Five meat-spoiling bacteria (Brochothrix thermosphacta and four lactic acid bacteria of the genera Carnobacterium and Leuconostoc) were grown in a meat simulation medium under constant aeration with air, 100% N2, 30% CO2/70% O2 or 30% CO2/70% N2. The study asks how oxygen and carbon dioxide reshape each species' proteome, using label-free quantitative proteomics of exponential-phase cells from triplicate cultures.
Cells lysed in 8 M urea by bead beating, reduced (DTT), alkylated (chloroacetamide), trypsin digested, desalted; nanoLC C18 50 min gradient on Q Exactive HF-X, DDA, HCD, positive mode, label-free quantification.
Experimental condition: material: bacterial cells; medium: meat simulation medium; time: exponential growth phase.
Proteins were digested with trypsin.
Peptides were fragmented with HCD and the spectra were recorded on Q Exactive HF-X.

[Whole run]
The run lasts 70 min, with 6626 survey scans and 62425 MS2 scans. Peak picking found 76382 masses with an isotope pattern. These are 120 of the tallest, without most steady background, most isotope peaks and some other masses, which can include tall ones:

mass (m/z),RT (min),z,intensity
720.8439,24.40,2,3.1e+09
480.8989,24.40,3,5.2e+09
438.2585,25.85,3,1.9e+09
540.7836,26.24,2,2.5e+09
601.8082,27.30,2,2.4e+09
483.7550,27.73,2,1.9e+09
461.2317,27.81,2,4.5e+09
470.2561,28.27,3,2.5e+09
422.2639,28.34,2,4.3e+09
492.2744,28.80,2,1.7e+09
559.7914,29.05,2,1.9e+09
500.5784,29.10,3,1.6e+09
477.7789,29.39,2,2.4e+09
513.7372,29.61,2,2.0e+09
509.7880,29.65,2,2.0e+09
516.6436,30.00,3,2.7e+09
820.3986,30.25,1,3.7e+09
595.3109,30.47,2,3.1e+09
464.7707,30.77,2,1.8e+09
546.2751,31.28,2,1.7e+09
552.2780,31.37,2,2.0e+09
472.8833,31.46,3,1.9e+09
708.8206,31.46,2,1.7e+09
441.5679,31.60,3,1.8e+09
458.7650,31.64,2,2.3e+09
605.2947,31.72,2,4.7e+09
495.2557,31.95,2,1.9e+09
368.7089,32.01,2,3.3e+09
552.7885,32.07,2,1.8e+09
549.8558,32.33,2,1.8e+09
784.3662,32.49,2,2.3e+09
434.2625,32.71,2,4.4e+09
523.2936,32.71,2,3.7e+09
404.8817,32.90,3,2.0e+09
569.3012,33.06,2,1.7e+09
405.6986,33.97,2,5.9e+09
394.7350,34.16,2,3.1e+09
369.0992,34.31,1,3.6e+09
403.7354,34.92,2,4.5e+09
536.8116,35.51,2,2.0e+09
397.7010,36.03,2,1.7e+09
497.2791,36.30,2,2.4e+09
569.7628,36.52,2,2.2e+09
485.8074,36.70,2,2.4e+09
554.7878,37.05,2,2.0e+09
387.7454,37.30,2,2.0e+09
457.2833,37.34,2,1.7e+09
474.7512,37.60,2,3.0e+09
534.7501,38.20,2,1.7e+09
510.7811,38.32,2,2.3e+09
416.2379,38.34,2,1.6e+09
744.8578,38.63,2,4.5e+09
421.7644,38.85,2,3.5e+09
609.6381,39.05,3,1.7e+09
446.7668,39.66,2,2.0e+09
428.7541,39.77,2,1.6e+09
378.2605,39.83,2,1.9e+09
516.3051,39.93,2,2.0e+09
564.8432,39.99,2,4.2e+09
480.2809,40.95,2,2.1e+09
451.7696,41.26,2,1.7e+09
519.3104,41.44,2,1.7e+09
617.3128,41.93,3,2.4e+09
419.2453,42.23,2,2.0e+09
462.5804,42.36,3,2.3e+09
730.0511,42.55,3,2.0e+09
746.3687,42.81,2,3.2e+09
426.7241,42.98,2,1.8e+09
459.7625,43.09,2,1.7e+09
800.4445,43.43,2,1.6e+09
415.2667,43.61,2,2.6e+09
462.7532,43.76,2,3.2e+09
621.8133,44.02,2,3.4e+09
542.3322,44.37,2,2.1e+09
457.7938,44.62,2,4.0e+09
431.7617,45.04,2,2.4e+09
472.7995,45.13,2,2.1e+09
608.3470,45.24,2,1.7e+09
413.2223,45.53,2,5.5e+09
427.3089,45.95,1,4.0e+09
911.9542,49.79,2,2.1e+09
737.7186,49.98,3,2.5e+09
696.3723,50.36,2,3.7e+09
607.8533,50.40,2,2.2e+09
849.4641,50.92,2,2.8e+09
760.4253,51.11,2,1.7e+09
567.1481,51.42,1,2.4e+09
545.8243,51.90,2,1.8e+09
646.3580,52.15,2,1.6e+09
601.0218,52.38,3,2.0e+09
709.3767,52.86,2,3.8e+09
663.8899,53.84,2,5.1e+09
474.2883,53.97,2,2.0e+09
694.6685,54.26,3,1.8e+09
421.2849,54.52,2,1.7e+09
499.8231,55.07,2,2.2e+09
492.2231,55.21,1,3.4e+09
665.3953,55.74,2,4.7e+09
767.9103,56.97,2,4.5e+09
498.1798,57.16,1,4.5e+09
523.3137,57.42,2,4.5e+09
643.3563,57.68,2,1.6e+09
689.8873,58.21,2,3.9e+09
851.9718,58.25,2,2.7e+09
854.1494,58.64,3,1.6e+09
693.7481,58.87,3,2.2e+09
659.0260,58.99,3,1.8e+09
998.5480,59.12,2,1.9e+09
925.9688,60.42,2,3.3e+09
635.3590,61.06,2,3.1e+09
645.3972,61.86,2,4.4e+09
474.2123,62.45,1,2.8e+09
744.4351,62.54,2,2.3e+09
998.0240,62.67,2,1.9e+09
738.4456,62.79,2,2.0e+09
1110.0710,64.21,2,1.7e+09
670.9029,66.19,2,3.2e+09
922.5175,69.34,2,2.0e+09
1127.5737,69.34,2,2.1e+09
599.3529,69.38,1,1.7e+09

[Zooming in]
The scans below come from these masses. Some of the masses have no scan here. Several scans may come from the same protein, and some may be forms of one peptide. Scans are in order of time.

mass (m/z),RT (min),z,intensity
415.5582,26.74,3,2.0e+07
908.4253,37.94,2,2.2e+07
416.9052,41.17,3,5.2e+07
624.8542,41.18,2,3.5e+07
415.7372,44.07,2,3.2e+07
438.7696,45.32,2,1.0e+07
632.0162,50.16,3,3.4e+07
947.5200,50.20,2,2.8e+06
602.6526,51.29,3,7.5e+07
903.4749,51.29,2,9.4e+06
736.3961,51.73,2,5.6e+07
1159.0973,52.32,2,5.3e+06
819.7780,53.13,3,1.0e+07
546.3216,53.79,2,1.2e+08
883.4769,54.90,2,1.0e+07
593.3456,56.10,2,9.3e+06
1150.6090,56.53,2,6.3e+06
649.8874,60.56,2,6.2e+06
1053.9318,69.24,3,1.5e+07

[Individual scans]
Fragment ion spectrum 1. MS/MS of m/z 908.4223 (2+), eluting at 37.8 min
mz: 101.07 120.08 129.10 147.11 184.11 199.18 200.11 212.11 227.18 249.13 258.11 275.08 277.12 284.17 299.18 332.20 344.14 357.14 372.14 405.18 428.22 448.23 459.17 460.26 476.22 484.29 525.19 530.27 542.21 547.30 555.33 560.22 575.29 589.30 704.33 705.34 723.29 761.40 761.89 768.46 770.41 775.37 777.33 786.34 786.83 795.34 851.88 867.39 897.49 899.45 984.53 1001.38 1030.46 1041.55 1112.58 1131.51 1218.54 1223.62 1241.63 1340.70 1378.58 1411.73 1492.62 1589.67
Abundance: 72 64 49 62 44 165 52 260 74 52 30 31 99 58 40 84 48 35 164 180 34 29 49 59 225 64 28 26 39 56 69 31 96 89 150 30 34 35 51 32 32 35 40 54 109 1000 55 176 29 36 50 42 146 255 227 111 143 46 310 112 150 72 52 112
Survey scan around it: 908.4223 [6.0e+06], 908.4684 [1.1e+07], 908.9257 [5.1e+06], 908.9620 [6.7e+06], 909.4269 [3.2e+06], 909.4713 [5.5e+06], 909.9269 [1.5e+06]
Sequence: ILPNC(cam)STYYDEQGQK
Assignment confidence: 0.90
Protein: P-type Ca(2+) transporter (RAK27_13130, A0AAW9K151)
Assigned peaks: 147.11 -> y(1) | 332.20 -> y(3) | 460.26 -> y(4) | 589.30 -> y(5) | 704.33 -> y(6) | 867.39 -> y(7) | 1030.46 -> y(8) | 1131.51 -> y(9) | 1218.54 -> y(10) | 1378.58 -> y(11) | 1492.62 -> y(12) | 1589.67 -> y(13) | 795.34 -> y(13)(2+) | 851.88 -> y(14)(2+) | 227.18 -> b(2) | 129.10 -> y(1)-H2O | 786.34 -> y(13)-H2O(2+) | 786.83 -> y(13)-NH3(2+) | 199.18 -> a(2) | 184.11 -> int PN-CO | 212.11 -> int PN | 258.11 -> int EQ | 275.08 -> int NC(cam) | 372.14 -> int PNC(cam) | 459.17 -> int PNC(cam)S | 560.22 -> int PNC(cam)ST | 723.29 -> int PNC(cam)STY | 101.07 -> Imm-Q

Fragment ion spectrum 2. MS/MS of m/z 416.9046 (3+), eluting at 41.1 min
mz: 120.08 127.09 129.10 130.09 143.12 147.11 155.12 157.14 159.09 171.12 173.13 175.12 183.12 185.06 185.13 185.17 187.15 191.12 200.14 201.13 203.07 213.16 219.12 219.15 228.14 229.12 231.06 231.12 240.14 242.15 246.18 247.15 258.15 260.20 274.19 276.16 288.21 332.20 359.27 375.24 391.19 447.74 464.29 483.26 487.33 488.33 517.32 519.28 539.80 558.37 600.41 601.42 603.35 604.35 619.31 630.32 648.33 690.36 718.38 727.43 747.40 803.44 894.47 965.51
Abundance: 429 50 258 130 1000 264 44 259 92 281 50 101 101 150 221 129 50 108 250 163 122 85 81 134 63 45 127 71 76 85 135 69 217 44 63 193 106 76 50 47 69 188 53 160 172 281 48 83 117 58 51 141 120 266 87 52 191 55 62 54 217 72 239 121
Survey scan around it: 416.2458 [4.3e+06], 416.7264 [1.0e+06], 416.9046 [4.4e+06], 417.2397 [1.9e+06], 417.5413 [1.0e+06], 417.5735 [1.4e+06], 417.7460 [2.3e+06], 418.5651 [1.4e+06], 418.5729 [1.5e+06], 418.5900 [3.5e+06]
Sequence: AVLAFVEKDEK
Assignment confidence: 0.99
Protein: P-type Ca(2+) transporter (RAK27_13130, A0AAW9K151)
Assigned peaks: 147.11 -> y(1) | 276.16 -> y(2) | 391.19 -> y(3) | 519.28 -> y(4) | 648.33 -> y(5) | 747.40 -> y(6) | 894.47 -> y(7) | 447.74 -> y(7)(2+) | 965.51 -> y(8) | 483.26 -> y(8)(2+) | 539.80 -> y(9)(2+) | 171.12 -> b(2) | 129.10 -> y(1)-H2O | 130.09 -> y(1)-NH3 | 258.15 -> y(2)-H2O | 630.32 -> y(5)-H2O | 143.12 -> a(2) | 157.14 -> int LA-CO | 185.13 -> int LA | 185.17 -> int VL-CO | 191.12 -> int AF-CO | 201.13 -> int VE-CO | 213.16 -> int VL | 219.12 -> int AF | 219.15 -> int FV-CO | 229.12 -> int VE | 247.15 -> int FV | 332.20 -> int LAF | 120.08 -> Imm-F

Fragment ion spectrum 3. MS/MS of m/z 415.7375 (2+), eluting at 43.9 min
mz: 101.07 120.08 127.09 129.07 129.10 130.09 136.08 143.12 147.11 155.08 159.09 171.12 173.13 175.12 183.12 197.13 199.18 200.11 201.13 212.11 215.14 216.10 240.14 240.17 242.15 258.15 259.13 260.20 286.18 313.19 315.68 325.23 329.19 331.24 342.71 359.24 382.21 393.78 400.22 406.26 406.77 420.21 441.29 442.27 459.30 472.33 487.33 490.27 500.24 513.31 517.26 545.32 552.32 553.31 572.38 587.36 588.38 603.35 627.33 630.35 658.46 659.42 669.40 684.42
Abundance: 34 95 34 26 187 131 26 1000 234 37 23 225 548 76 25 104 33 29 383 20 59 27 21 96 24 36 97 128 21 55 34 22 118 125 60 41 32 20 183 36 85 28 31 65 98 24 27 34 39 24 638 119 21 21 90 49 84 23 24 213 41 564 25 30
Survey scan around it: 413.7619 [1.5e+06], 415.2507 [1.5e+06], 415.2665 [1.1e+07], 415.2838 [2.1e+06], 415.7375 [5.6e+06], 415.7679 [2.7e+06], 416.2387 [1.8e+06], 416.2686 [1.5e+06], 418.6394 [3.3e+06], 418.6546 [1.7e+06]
Sequence: no confident match

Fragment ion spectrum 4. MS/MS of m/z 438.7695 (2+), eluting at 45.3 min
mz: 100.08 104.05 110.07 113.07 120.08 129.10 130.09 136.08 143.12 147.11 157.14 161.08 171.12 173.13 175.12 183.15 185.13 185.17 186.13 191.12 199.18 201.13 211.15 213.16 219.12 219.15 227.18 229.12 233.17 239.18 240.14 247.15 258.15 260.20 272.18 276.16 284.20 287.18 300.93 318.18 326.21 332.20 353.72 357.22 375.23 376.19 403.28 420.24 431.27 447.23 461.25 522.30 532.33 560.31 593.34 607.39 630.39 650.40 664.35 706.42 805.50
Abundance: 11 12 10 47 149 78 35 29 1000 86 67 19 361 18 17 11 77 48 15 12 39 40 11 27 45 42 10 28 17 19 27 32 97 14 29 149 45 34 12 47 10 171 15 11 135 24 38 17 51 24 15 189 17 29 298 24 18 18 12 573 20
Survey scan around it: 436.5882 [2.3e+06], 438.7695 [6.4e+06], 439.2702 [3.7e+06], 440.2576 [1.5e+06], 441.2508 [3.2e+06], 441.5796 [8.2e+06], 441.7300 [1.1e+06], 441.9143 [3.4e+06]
Compared with scan 2, the neutral mass is about 372.17 Da lighter. The peaks in common include that scan's b(2), y(1) and y(2). Moved by the same mass, divided by the ion's charge: that scan's y(6) to 375.23 (y(3) here), y(7) to 522.30 (y(4) here), y(8) to 593.34 (y(5) here), y(9)(2+) to 353.72 (y(6)(2+) here).
Sequence: AVLAFVEK
Assignment confidence: 0.99
Protein: P-type Ca(2+) transporter (RAK27_13130, A0AAW9K151)
Assigned peaks: 147.11 -> y(1) | 276.16 -> y(2) | 375.23 -> y(3) | 522.30 -> y(4) | 593.34 -> y(5) | 706.42 -> y(6) | 353.72 -> y(6)(2+) | 805.50 -> y(7) | 171.12 -> b(2) | 284.20 -> b(3) | 129.10 -> y(1)-H2O | 130.09 -> y(1)-NH3 | 258.15 -> y(2)-H2O | 143.12 -> a(2) | 157.14 -> int LA-CO | 185.13 -> int LA | 185.17 -> int VL-CO | 191.12 -> int AF-CO | 201.13 -> int VE-CO | 213.16 -> int VL | 219.12 -> int AF | 219.15 -> int FV-CO | 229.12 -> int VE | 247.15 -> int FV | 318.18 -> int AFV | 332.20 -> int LAF | 431.27 -> int VLAF | 447.23 -> int AFVE | 120.08 -> Imm-F

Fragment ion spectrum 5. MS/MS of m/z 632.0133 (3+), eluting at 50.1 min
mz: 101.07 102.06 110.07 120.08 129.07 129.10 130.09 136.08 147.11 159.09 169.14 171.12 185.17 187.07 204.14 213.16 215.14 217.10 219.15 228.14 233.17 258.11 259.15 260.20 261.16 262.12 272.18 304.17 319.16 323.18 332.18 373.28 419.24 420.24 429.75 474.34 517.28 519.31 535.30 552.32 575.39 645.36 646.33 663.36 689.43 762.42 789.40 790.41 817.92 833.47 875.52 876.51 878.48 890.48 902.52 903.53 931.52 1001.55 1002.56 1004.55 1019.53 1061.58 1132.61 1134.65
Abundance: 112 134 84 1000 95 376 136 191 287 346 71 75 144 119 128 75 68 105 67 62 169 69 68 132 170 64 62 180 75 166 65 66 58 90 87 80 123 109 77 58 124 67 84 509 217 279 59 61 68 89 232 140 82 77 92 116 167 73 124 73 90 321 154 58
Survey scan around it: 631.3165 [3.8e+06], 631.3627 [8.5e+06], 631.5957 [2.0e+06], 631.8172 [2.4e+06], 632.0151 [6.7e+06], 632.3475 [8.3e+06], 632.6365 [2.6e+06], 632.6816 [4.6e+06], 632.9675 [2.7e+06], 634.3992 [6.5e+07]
Sequence: KFSATQVAGEWNTTLIK
Assignment confidence: 0.99
Protein: P-type Ca(2+) transporter (RAK27_13130, A0AAW9K151)
Assigned peaks: 147.11 -> y(1) | 260.20 -> y(2) | 373.28 -> y(3) | 575.39 -> y(5) | 689.43 -> y(6) | 1004.55 -> y(8) | 1061.58 -> y(9) | 1132.61 -> y(10) | 535.30 -> b(5) | 663.36 -> b(6) | 332.18 -> b(6)(2+) | 762.42 -> b(7) | 833.47 -> b(8) | 890.48 -> b(9) | 1019.53 -> b(10) | 817.92 -> b(15)(2+) | 129.10 -> y(1)-H2O | 130.09 -> y(1)-NH3 | 429.75 -> y(7)-NH3(2+) | 259.15 -> b(2)-NH3 | 517.28 -> b(5)-H2O | 646.33 -> b(6)-NH3 | 323.18 -> b(6)-H2O(2+) | 129.07 -> int AG | 171.12 -> int VA | 187.07 -> int GE | 215.14 -> int TL | 228.14 -> int QV | 258.11 -> int AGE | 101.07 -> Imm-Q | 102.06 -> Imm-E | 120.08 -> Imm-F | 159.09 -> Imm-W

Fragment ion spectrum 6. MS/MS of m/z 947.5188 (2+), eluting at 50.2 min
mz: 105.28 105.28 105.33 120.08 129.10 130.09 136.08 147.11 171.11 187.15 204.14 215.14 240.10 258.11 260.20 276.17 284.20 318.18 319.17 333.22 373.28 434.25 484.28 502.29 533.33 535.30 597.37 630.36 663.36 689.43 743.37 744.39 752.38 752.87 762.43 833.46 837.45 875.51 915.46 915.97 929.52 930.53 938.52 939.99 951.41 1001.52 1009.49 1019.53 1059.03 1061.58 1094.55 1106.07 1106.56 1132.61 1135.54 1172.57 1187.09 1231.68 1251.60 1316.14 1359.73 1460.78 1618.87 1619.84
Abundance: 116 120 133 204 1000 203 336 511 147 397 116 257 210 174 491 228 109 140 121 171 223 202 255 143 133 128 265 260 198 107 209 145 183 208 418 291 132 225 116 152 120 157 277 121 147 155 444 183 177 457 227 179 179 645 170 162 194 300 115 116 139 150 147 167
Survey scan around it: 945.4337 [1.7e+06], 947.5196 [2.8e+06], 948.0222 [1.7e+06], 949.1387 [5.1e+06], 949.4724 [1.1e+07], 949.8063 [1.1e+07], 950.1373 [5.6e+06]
Same neutral mass as scan 5, in a different charge state and at about the same time. The peaks in common include that scan's b(8), b(10), y(1), y(2), y(3), y(6), y(9) and y(10).
Sequence: KFSATQVAGEWNTTLIK
Assignment confidence: 0.99
Protein: P-type Ca(2+) transporter (RAK27_13130, A0AAW9K151)
Assigned peaks: 147.11 -> y(1) | 260.20 -> y(2) | 373.28 -> y(3) | 689.43 -> y(6) | 875.51 -> y(7) | 1061.58 -> y(9) | 1132.61 -> y(10) | 1231.68 -> y(11) | 1359.73 -> y(12) | 1460.78 -> y(13) | 1618.87 -> y(15) | 276.17 -> b(2) | 434.25 -> b(4) | 663.36 -> b(6) | 762.43 -> b(7) | 833.46 -> b(8) | 1019.53 -> b(10) | 129.10 -> y(1)-H2O | 130.09 -> y(1)-NH3 | 1001.52 -> b(10)-H2O | 752.38 -> b(14)-H2O(2+) | 938.52 -> parent-H2O(2+) | 240.10 -> int AGE-H2O | 258.11 -> int AGE | 120.08 -> Imm-F

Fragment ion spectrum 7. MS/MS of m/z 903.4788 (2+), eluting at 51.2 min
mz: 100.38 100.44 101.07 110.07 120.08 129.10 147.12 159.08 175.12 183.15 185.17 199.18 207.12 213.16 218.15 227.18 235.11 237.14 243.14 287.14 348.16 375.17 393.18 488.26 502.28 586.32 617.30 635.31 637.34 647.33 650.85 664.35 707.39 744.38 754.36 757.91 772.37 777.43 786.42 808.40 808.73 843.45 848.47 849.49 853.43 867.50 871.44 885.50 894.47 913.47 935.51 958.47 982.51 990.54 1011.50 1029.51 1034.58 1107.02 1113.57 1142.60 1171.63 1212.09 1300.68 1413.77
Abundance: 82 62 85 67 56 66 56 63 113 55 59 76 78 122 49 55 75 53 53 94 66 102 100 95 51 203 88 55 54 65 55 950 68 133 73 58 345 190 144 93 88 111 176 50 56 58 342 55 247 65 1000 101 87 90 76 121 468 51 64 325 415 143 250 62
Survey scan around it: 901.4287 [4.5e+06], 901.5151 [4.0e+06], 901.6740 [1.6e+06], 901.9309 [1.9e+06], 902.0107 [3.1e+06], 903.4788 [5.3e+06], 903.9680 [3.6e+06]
Sequence: SFGTLEHVSAIPFSSAR
Assignment confidence: 0.99
Protein: P-type Ca(2+) transporter (RAK27_13130, A0AAW9K151)
Assigned peaks: 175.12 -> y(1) | 664.35 -> y(6) | 777.43 -> y(7) | 848.47 -> y(8) | 935.51 -> y(9) | 1034.58 -> y(10) | 1171.63 -> y(11) | 586.32 -> y(11)(2+) | 1300.68 -> y(12) | 650.85 -> y(12)(2+) | 1413.77 -> y(13) | 707.39 -> y(13)(2+) | 757.91 -> y(14)(2+) | 786.42 -> y(15)(2+) | 235.11 -> b(2) | 393.18 -> b(4) | 635.31 -> b(6) | 772.37 -> b(7) | 871.44 -> b(8) | 958.47 -> b(9) | 1029.51 -> b(10) | 1142.60 -> b(11) | 647.33 -> y(6)-NH3 | 375.17 -> b(4)-H2O | 488.26 -> b(5)-H2O | 617.30 -> b(6)-H2O | 754.36 -> b(7)-H2O | 853.43 -> b(8)-H2O | 1011.50 -> b(10)-H2O | 207.12 -> a(2) | 744.38 -> a(7) | 843.45 -> a(8) | 894.47 -> parent-H2O(2+) | 159.08 -> int GT | 237.14 -> int HV | 243.14 -> int LE | 110.07 -> Imm-H | 120.08 -> Imm-F

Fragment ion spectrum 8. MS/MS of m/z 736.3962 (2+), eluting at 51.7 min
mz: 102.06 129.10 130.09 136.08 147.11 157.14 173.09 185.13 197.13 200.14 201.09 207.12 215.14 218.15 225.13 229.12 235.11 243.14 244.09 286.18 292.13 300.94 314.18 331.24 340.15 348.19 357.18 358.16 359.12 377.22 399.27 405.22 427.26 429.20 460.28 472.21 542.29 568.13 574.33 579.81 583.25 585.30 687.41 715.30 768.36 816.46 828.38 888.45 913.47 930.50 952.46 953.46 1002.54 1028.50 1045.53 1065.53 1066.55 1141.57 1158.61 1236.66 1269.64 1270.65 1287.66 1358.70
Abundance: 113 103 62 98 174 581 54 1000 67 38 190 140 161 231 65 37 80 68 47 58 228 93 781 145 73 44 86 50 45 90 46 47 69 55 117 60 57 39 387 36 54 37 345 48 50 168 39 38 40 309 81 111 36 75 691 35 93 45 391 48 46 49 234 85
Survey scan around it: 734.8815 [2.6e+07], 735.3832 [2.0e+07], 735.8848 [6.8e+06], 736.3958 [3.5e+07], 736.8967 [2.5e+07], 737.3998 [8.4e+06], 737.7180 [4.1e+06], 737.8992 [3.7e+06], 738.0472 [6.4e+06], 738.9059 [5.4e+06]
Sequence: LAELDNEINELAK
Assignment confidence: 0.99
Protein: P-type Ca(2+) transporter (RAK27_13130, A0AAW9K151)
Assigned peaks: 147.11 -> y(1) | 218.15 -> y(2) | 331.24 -> y(3) | 460.28 -> y(4) | 574.33 -> y(5) | 687.41 -> y(6) | 816.46 -> y(7) | 930.50 -> y(8) | 1045.53 -> y(9) | 1158.61 -> y(10) | 579.81 -> y(10)(2+) | 1287.66 -> y(11) | 1358.70 -> y(12) | 185.13 -> b(2) | 314.18 -> b(3) | 427.26 -> b(4) | 542.29 -> b(5) | 129.10 -> y(1)-H2O | 130.09 -> y(1)-NH3 | 200.14 -> y(2)-H2O | 913.47 -> y(8)-NH3 | 1028.50 -> y(9)-NH3 | 1269.64 -> y(11)-H2O | 768.36 -> b(7)-NH3 | 157.14 -> a(2) | 286.18 -> a(3) | 399.27 -> a(4) | 173.09 -> int AE-CO | 201.09 -> int AE | 215.14 -> int EL-CO | 225.13 -> int EL-H2O | 229.12 -> int LD | 243.14 -> int EL | 244.09 -> int NE | 340.15 -> int ELD-H2O | 357.18 -> int NEI | 358.16 -> int ELD | 359.12 -> int DNE | 429.20 -> int AELD | 472.21 -> int ELDN | 102.06 -> Imm-E | 1270.65 -> y(11)-H2O M+1

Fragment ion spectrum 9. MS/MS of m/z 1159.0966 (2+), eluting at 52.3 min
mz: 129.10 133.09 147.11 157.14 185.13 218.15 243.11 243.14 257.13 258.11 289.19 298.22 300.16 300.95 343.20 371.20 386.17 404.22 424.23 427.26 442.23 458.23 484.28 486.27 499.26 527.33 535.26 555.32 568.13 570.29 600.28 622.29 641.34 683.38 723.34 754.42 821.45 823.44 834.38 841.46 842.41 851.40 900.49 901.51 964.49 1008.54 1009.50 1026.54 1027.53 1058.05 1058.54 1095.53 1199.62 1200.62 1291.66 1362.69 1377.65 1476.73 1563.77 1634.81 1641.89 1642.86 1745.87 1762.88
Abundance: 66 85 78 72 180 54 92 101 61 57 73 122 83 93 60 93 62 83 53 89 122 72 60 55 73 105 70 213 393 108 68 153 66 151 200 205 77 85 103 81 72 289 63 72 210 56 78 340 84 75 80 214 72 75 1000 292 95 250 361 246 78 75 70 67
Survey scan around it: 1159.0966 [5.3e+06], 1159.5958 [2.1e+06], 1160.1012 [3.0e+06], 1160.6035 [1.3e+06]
Sequence: LSQEIGLVVGM(ox)TGDGVNDSPALK picked at isotope +1
Assignment confidence: 0.55
Also possible: LSQ(deam)EIGLVVGM(ox)TGDGVNDSPALK [0.10]
Either deamidation, or the instrument picked a heavier isotope.
Protein: P-type Ca(2+) transporter (RAK27_13130, A0AAW9K151), if the peptide is right
Assigned peaks (best match): 147.11 -> y(1) | 900.49 -> y(9) | 1377.65 -> y(14) | 1476.73 -> y(15) | 1745.87 -> y(18) | 1058.54 -> y(21)(2+) | 458.23 -> b(4) | 129.10 -> y(1)-H2O

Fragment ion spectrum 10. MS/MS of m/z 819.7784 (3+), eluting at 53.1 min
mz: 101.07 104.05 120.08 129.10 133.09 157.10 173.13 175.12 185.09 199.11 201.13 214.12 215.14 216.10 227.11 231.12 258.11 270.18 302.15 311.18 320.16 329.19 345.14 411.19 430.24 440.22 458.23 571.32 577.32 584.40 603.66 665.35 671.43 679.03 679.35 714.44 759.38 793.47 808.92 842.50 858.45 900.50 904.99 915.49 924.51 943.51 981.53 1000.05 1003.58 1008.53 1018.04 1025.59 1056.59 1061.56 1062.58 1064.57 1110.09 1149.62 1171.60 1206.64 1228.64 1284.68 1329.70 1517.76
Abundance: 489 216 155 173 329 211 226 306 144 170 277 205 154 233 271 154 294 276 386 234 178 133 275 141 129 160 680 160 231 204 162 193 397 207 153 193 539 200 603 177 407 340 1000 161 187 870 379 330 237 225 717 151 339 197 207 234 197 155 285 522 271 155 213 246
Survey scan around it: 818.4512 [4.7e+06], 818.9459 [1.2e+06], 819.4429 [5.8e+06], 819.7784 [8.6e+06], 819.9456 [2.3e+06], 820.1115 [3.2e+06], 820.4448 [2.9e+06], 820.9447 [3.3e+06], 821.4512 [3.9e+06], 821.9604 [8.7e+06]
Sequence: LSQEIGLVVGMTGDGVNDSPALKR picked at isotope +1
Assignment confidence: 0.99
Protein: P-type Ca(2+) transporter (RAK27_13130, A0AAW9K151)
Assigned peaks: 175.12 -> y(1) | 584.40 -> y(5) | 671.43 -> y(6) | 900.50 -> y(8) | 1056.59 -> y(10) | 1228.64 -> y(12) | 1329.70 -> y(13) | 665.35 -> y(13)(2+) | 1517.76 -> y(15) | 759.38 -> y(15)(2+) | 808.92 -> y(16)(2+) | 858.45 -> y(17)(2+) | 943.51 -> y(19)(2+) | 1000.05 -> y(20)(2+) | 1064.57 -> y(21)(2+) | 201.13 -> b(2) | 329.19 -> b(3) | 458.23 -> b(4) | 571.32 -> b(5) | 577.32 -> y(11)-H2O(2+) | 311.18 -> b(3)-H2O | 440.22 -> b(4)-H2O | 173.13 -> a(2) | 129.10 -> int VG-CO | 157.10 -> int VG | 185.09 -> int SP | 214.12 -> int VN | 216.10 -> int SQ | 258.11 -> int QE | 270.18 -> int GLV | 345.14 -> int SQE | 101.07 -> Imm-Q | 104.05 -> Imm-M

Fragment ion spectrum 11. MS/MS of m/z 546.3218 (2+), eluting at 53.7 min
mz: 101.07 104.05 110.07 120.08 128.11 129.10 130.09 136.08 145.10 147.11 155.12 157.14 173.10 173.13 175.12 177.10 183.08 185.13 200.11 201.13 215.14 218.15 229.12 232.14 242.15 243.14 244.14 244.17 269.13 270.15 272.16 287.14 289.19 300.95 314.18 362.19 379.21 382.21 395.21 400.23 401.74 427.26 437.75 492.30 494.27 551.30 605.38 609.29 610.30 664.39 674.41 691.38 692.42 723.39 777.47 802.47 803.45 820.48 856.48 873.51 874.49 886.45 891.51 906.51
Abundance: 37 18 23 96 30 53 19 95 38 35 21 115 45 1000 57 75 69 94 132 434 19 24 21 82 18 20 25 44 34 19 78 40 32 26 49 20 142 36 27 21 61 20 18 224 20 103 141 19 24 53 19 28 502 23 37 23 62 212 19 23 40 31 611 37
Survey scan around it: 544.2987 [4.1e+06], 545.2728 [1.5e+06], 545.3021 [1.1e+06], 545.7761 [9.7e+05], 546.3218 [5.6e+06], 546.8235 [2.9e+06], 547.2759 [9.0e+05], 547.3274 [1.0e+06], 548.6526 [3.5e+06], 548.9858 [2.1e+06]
Sequence: SIAQSILFGR
Assignment confidence: 0.99
Protein: P-type Ca(2+) transporter (RAK27_13130, A0AAW9K151)
Assigned peaks: 175.12 -> y(1) | 232.14 -> y(2) | 379.21 -> y(3) | 492.30 -> y(4) | 605.38 -> y(5) | 692.42 -> y(6) | 820.48 -> y(7) | 891.51 -> y(8) | 201.13 -> b(2) | 272.16 -> b(3) | 400.23 -> b(4) | 362.19 -> y(3)-NH3 | 674.41 -> y(6)-H2O | 802.47 -> y(7)-H2O | 803.45 -> y(7)-NH3 | 401.74 -> y(7)-H2O(2+) | 873.51 -> y(8)-H2O | 874.49 -> y(8)-NH3 | 437.75 -> y(8)-NH3(2+) | 382.21 -> b(4)-H2O | 173.13 -> a(2) | 244.17 -> a(3) | 157.14 -> int IA-CO | 185.13 -> int IA | 200.11 -> int AQ | 269.13 -> int AQS-H2O | 287.14 -> int AQS | 101.07 -> Imm-Q | 120.08 -> Imm-F

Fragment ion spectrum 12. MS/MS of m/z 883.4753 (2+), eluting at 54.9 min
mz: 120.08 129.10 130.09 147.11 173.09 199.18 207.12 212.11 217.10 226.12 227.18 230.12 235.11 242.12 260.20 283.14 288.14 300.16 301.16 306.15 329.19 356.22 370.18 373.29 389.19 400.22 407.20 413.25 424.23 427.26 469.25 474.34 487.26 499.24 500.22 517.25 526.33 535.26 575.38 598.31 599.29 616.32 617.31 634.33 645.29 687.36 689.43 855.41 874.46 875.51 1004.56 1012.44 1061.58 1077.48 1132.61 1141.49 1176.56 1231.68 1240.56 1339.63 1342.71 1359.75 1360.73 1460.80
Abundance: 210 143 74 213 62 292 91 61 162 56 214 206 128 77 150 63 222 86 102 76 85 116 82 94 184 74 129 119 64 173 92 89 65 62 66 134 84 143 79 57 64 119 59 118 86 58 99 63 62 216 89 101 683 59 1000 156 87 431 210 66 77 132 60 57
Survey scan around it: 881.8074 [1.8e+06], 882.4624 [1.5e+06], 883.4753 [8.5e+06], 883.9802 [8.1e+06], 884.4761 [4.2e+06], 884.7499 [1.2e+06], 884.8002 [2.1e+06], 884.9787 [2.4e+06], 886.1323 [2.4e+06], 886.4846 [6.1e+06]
Relative to scan 5, this peptide measures about 128.08 Da lighter. Shared peaks include that scan's y(1), y(2), y(3), y(5), y(6), y(8), y(9) and y(10). Moved by the same mass: scan 5's b(7) to 634.33 (b(6) here).
Sequence: FSATQVAGEWNTTLIK
Assignment confidence: 0.99
Protein: P-type Ca(2+) transporter (RAK27_13130, A0AAW9K151)
Assigned peaks: 147.11 -> y(1) | 260.20 -> y(2) | 373.29 -> y(3) | 474.34 -> y(4) | 575.38 -> y(5) | 689.43 -> y(6) | 875.51 -> y(7) | 1004.56 -> y(8) | 1061.58 -> y(9) | 1132.61 -> y(10) | 1231.68 -> y(11) | 1359.75 -> y(12) | 1460.80 -> y(13) | 235.11 -> b(2) | 306.15 -> b(3) | 407.20 -> b(4) | 535.26 -> b(5) | 634.33 -> b(6) | 129.10 -> y(1)-H2O | 130.09 -> y(1)-NH3 | 1342.71 -> y(12)-NH3 | 217.10 -> b(2)-H2O | 288.14 -> b(3)-H2O | 389.19 -> b(4)-H2O | 517.25 -> b(5)-H2O | 616.32 -> b(6)-H2O | 617.31 -> b(6)-NH3 | 687.36 -> b(7)-H2O | 207.12 -> a(2) | 874.46 -> parent-H2O(2+) | 173.09 -> int AT | 212.11 -> int TQ-H2O | 230.12 -> int TQ | 283.14 -> int ATQ-H2O | 301.16 -> int ATQ | 329.19 -> int TQV | 400.22 -> int ATQV | 120.08 -> Imm-F
Probably co-isolated: LIEAVVETDEELM(ox)MK, 2+, precursor 883.44. Ions: 227.18 -> b(2) | 356.22 -> b(3) | 427.26 -> b(4) | 526.33 -> b(5) | 1012.44 -> y(8) | 1141.49 -> y(9) | 1240.56 -> y(10) | 1339.63 -> y(11)

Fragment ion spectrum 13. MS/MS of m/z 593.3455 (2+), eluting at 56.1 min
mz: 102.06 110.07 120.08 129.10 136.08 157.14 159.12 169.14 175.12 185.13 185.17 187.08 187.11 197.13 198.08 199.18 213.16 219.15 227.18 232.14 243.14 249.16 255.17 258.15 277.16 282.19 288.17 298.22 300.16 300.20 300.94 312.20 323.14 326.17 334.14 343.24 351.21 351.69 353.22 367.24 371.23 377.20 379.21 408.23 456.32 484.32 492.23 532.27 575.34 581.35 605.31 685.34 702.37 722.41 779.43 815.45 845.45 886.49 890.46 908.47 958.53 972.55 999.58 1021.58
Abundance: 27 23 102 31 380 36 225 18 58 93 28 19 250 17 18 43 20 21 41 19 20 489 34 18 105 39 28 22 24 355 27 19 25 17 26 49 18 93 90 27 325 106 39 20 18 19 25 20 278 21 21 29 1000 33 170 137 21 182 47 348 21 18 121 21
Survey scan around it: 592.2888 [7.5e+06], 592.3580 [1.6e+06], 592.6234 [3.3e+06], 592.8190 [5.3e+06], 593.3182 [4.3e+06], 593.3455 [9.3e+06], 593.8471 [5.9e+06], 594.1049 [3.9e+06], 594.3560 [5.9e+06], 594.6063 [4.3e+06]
Sequence: SVLAIPIDMAR
Assignment confidence: 0.99
Protein: P-type Ca(2+) transporter (RAK27_13130, A0AAW9K151)
Assigned peaks: 175.12 -> y(1) | 377.20 -> y(3) | 492.23 -> y(4) | 605.31 -> y(5) | 702.37 -> y(6) | 351.69 -> y(6)(2+) | 815.45 -> y(7) | 408.23 -> y(7)(2+) | 886.49 -> y(8) | 999.58 -> y(9) | 187.11 -> b(2) | 300.20 -> b(3) | 371.23 -> b(4) | 484.32 -> b(5) | 685.34 -> y(6)-NH3 | 282.19 -> b(3)-H2O | 353.22 -> b(4)-H2O | 159.12 -> a(2) | 343.24 -> a(4) | 456.32 -> a(5) | 157.14 -> int LA-CO | 185.13 -> int LA | 185.17 -> int VL-CO | 213.16 -> int VL | 298.22 -> int LAI | 326.17 -> int PID

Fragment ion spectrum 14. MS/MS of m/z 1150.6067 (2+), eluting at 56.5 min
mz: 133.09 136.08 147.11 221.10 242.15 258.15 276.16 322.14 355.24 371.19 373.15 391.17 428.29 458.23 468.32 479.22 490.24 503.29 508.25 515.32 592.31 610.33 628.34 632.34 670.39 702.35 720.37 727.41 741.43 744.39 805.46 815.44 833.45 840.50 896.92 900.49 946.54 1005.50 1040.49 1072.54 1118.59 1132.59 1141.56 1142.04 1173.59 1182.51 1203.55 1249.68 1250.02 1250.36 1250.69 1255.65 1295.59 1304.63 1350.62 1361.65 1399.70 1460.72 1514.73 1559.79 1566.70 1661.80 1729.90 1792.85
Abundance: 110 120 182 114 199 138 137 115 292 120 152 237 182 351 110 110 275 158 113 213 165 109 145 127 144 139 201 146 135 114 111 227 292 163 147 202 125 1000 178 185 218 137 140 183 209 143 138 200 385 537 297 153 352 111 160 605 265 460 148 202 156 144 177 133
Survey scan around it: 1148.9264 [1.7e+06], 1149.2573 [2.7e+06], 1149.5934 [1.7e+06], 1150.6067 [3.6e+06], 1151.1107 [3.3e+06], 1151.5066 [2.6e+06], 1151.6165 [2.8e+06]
Sequence: LSQEIGLVVGMTGDGVNDSPALK
Assignment confidence: 0.99
Protein: P-type Ca(2+) transporter (RAK27_13130, A0AAW9K151)
Assigned peaks: 147.11 -> y(1) | 428.29 -> y(4) | 515.32 -> y(5) | 744.39 -> y(7) | 900.49 -> y(9) | 1072.54 -> y(11) | 1173.59 -> y(12) | 1304.63 -> y(13) | 1361.65 -> y(14) | 1460.72 -> y(15) | 1559.79 -> y(16) | 1729.90 -> y(18) | 458.23 -> b(4) | 628.34 -> b(6) | 741.43 -> b(7) | 840.50 -> b(8) | 610.33 -> b(6)-H2O | 371.19 -> int QEI

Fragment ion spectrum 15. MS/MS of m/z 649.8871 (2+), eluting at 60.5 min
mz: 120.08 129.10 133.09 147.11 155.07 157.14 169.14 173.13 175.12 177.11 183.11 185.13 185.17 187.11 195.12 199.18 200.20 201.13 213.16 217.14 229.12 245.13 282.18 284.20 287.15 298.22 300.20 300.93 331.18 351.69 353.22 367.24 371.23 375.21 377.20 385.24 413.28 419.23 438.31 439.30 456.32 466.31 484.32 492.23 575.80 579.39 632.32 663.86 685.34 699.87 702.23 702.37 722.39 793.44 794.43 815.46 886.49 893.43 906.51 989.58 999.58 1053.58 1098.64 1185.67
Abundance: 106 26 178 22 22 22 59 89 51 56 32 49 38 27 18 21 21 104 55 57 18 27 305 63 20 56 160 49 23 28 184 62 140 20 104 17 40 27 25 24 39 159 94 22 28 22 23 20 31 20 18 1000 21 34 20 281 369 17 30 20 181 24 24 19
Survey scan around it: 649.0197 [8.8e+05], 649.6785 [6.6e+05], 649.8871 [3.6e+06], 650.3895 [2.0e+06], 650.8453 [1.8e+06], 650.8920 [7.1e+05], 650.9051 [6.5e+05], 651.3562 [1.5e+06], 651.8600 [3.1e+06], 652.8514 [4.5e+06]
Against scan 13, the neutral mass is about 113.08 Da heavier. Recurring here: that scan's y(1), y(3), y(4), y(6), y(6)(2+), y(7), y(8) and y(9). Moved by the same mass: scan 13's b(2) to 300.20 (b(3) here), b(3) to 413.28 (b(4) here), b(4) to 484.32 (b(5) here).
Sequence: LSVLAIPIDMAR
Assignment confidence: 0.99
Protein: P-type Ca(2+) transporter (RAK27_13130, A0AAW9K151)
Assigned peaks: 175.12 -> y(1) | 377.20 -> y(3) | 492.23 -> y(4) | 702.37 -> y(6) | 351.69 -> y(6)(2+) | 815.46 -> y(7) | 886.49 -> y(8) | 999.58 -> y(9) | 1098.64 -> y(10) | 201.13 -> b(2) | 300.20 -> b(3) | 413.28 -> b(4) | 484.32 -> b(5) | 685.34 -> y(6)-NH3 | 183.11 -> b(2)-H2O | 282.18 -> b(3)-H2O | 466.31 -> b(5)-H2O | 579.39 -> b(6)-H2O | 173.13 -> a(2) | 456.32 -> a(5) | 157.14 -> int LA-CO | 185.13 -> int LA | 185.17 -> int VL-CO | 187.11 -> int SV | 213.16 -> int VL | 229.12 -> int ID | 284.20 -> int VLA | 298.22 -> int LAI | 371.23 -> int SVLA

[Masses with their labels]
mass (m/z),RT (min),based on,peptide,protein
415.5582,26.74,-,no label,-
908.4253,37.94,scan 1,ILPNC(cam)STYYDEQGQK,P-type Ca(2+) transporter (A0AAW9K151)
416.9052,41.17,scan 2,AVLAFVEKDEK,P-type Ca(2+) transporter (A0AAW9K151)
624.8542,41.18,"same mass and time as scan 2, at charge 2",AVLAFVEKDEK,P-type Ca(2+) transporter (A0AAW9K151)
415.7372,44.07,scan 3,no label,-
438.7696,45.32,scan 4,AVLAFVEK,P-type Ca(2+) transporter (A0AAW9K151)
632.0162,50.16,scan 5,KFSATQVAGEWNTTLIK,P-type Ca(2+) transporter (A0AAW9K151)
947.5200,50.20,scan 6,KFSATQVAGEWNTTLIK,P-type Ca(2+) transporter (A0AAW9K151)
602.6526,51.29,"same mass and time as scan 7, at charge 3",SFGTLEHVSAIPFSSAR,P-type Ca(2+) transporter (A0AAW9K151)
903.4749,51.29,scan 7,SFGTLEHVSAIPFSSAR,P-type Ca(2+) transporter (A0AAW9K151)
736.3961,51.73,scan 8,LAELDNEINELAK,P-type Ca(2+) transporter (A0AAW9K151)
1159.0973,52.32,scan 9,LSQEIGLVVGM(ox)TGDGVNDSPALK picked at isotope +1 (uncertain),"P-type Ca(2+) transporter (A0AAW9K151), if the peptide is right"
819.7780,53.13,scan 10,LSQEIGLVVGMTGDGVNDSPALKR picked at isotope +1,P-type Ca(2+) transporter (A0AAW9K151)
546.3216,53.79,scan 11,SIAQSILFGR,P-type Ca(2+) transporter (A0AAW9K151)
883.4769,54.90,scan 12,FSATQVAGEWNTTLIK,P-type Ca(2+) transporter (A0AAW9K151)
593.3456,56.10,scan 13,SVLAIPIDMAR,P-type Ca(2+) transporter (A0AAW9K151)
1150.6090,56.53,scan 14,LSQEIGLVVGMTGDGVNDSPALK,P-type Ca(2+) transporter (A0AAW9K151)
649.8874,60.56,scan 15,LSVLAIPIDMAR,P-type Ca(2+) transporter (A0AAW9K151)
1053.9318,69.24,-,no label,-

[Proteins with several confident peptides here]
- Scans 1, 2, 4, 5, 6, 7, 8, 10, 11, 12, 13, 14 and 15: 12 peptides of P-type Ca(2+) transporter (RAK27_13130, A0AAW9K151). These scans cover residues 407-451, 457-471, 477-489, 609-632, 661-670 and 860-871 of its 880 residues. Scan 9 may belong here too.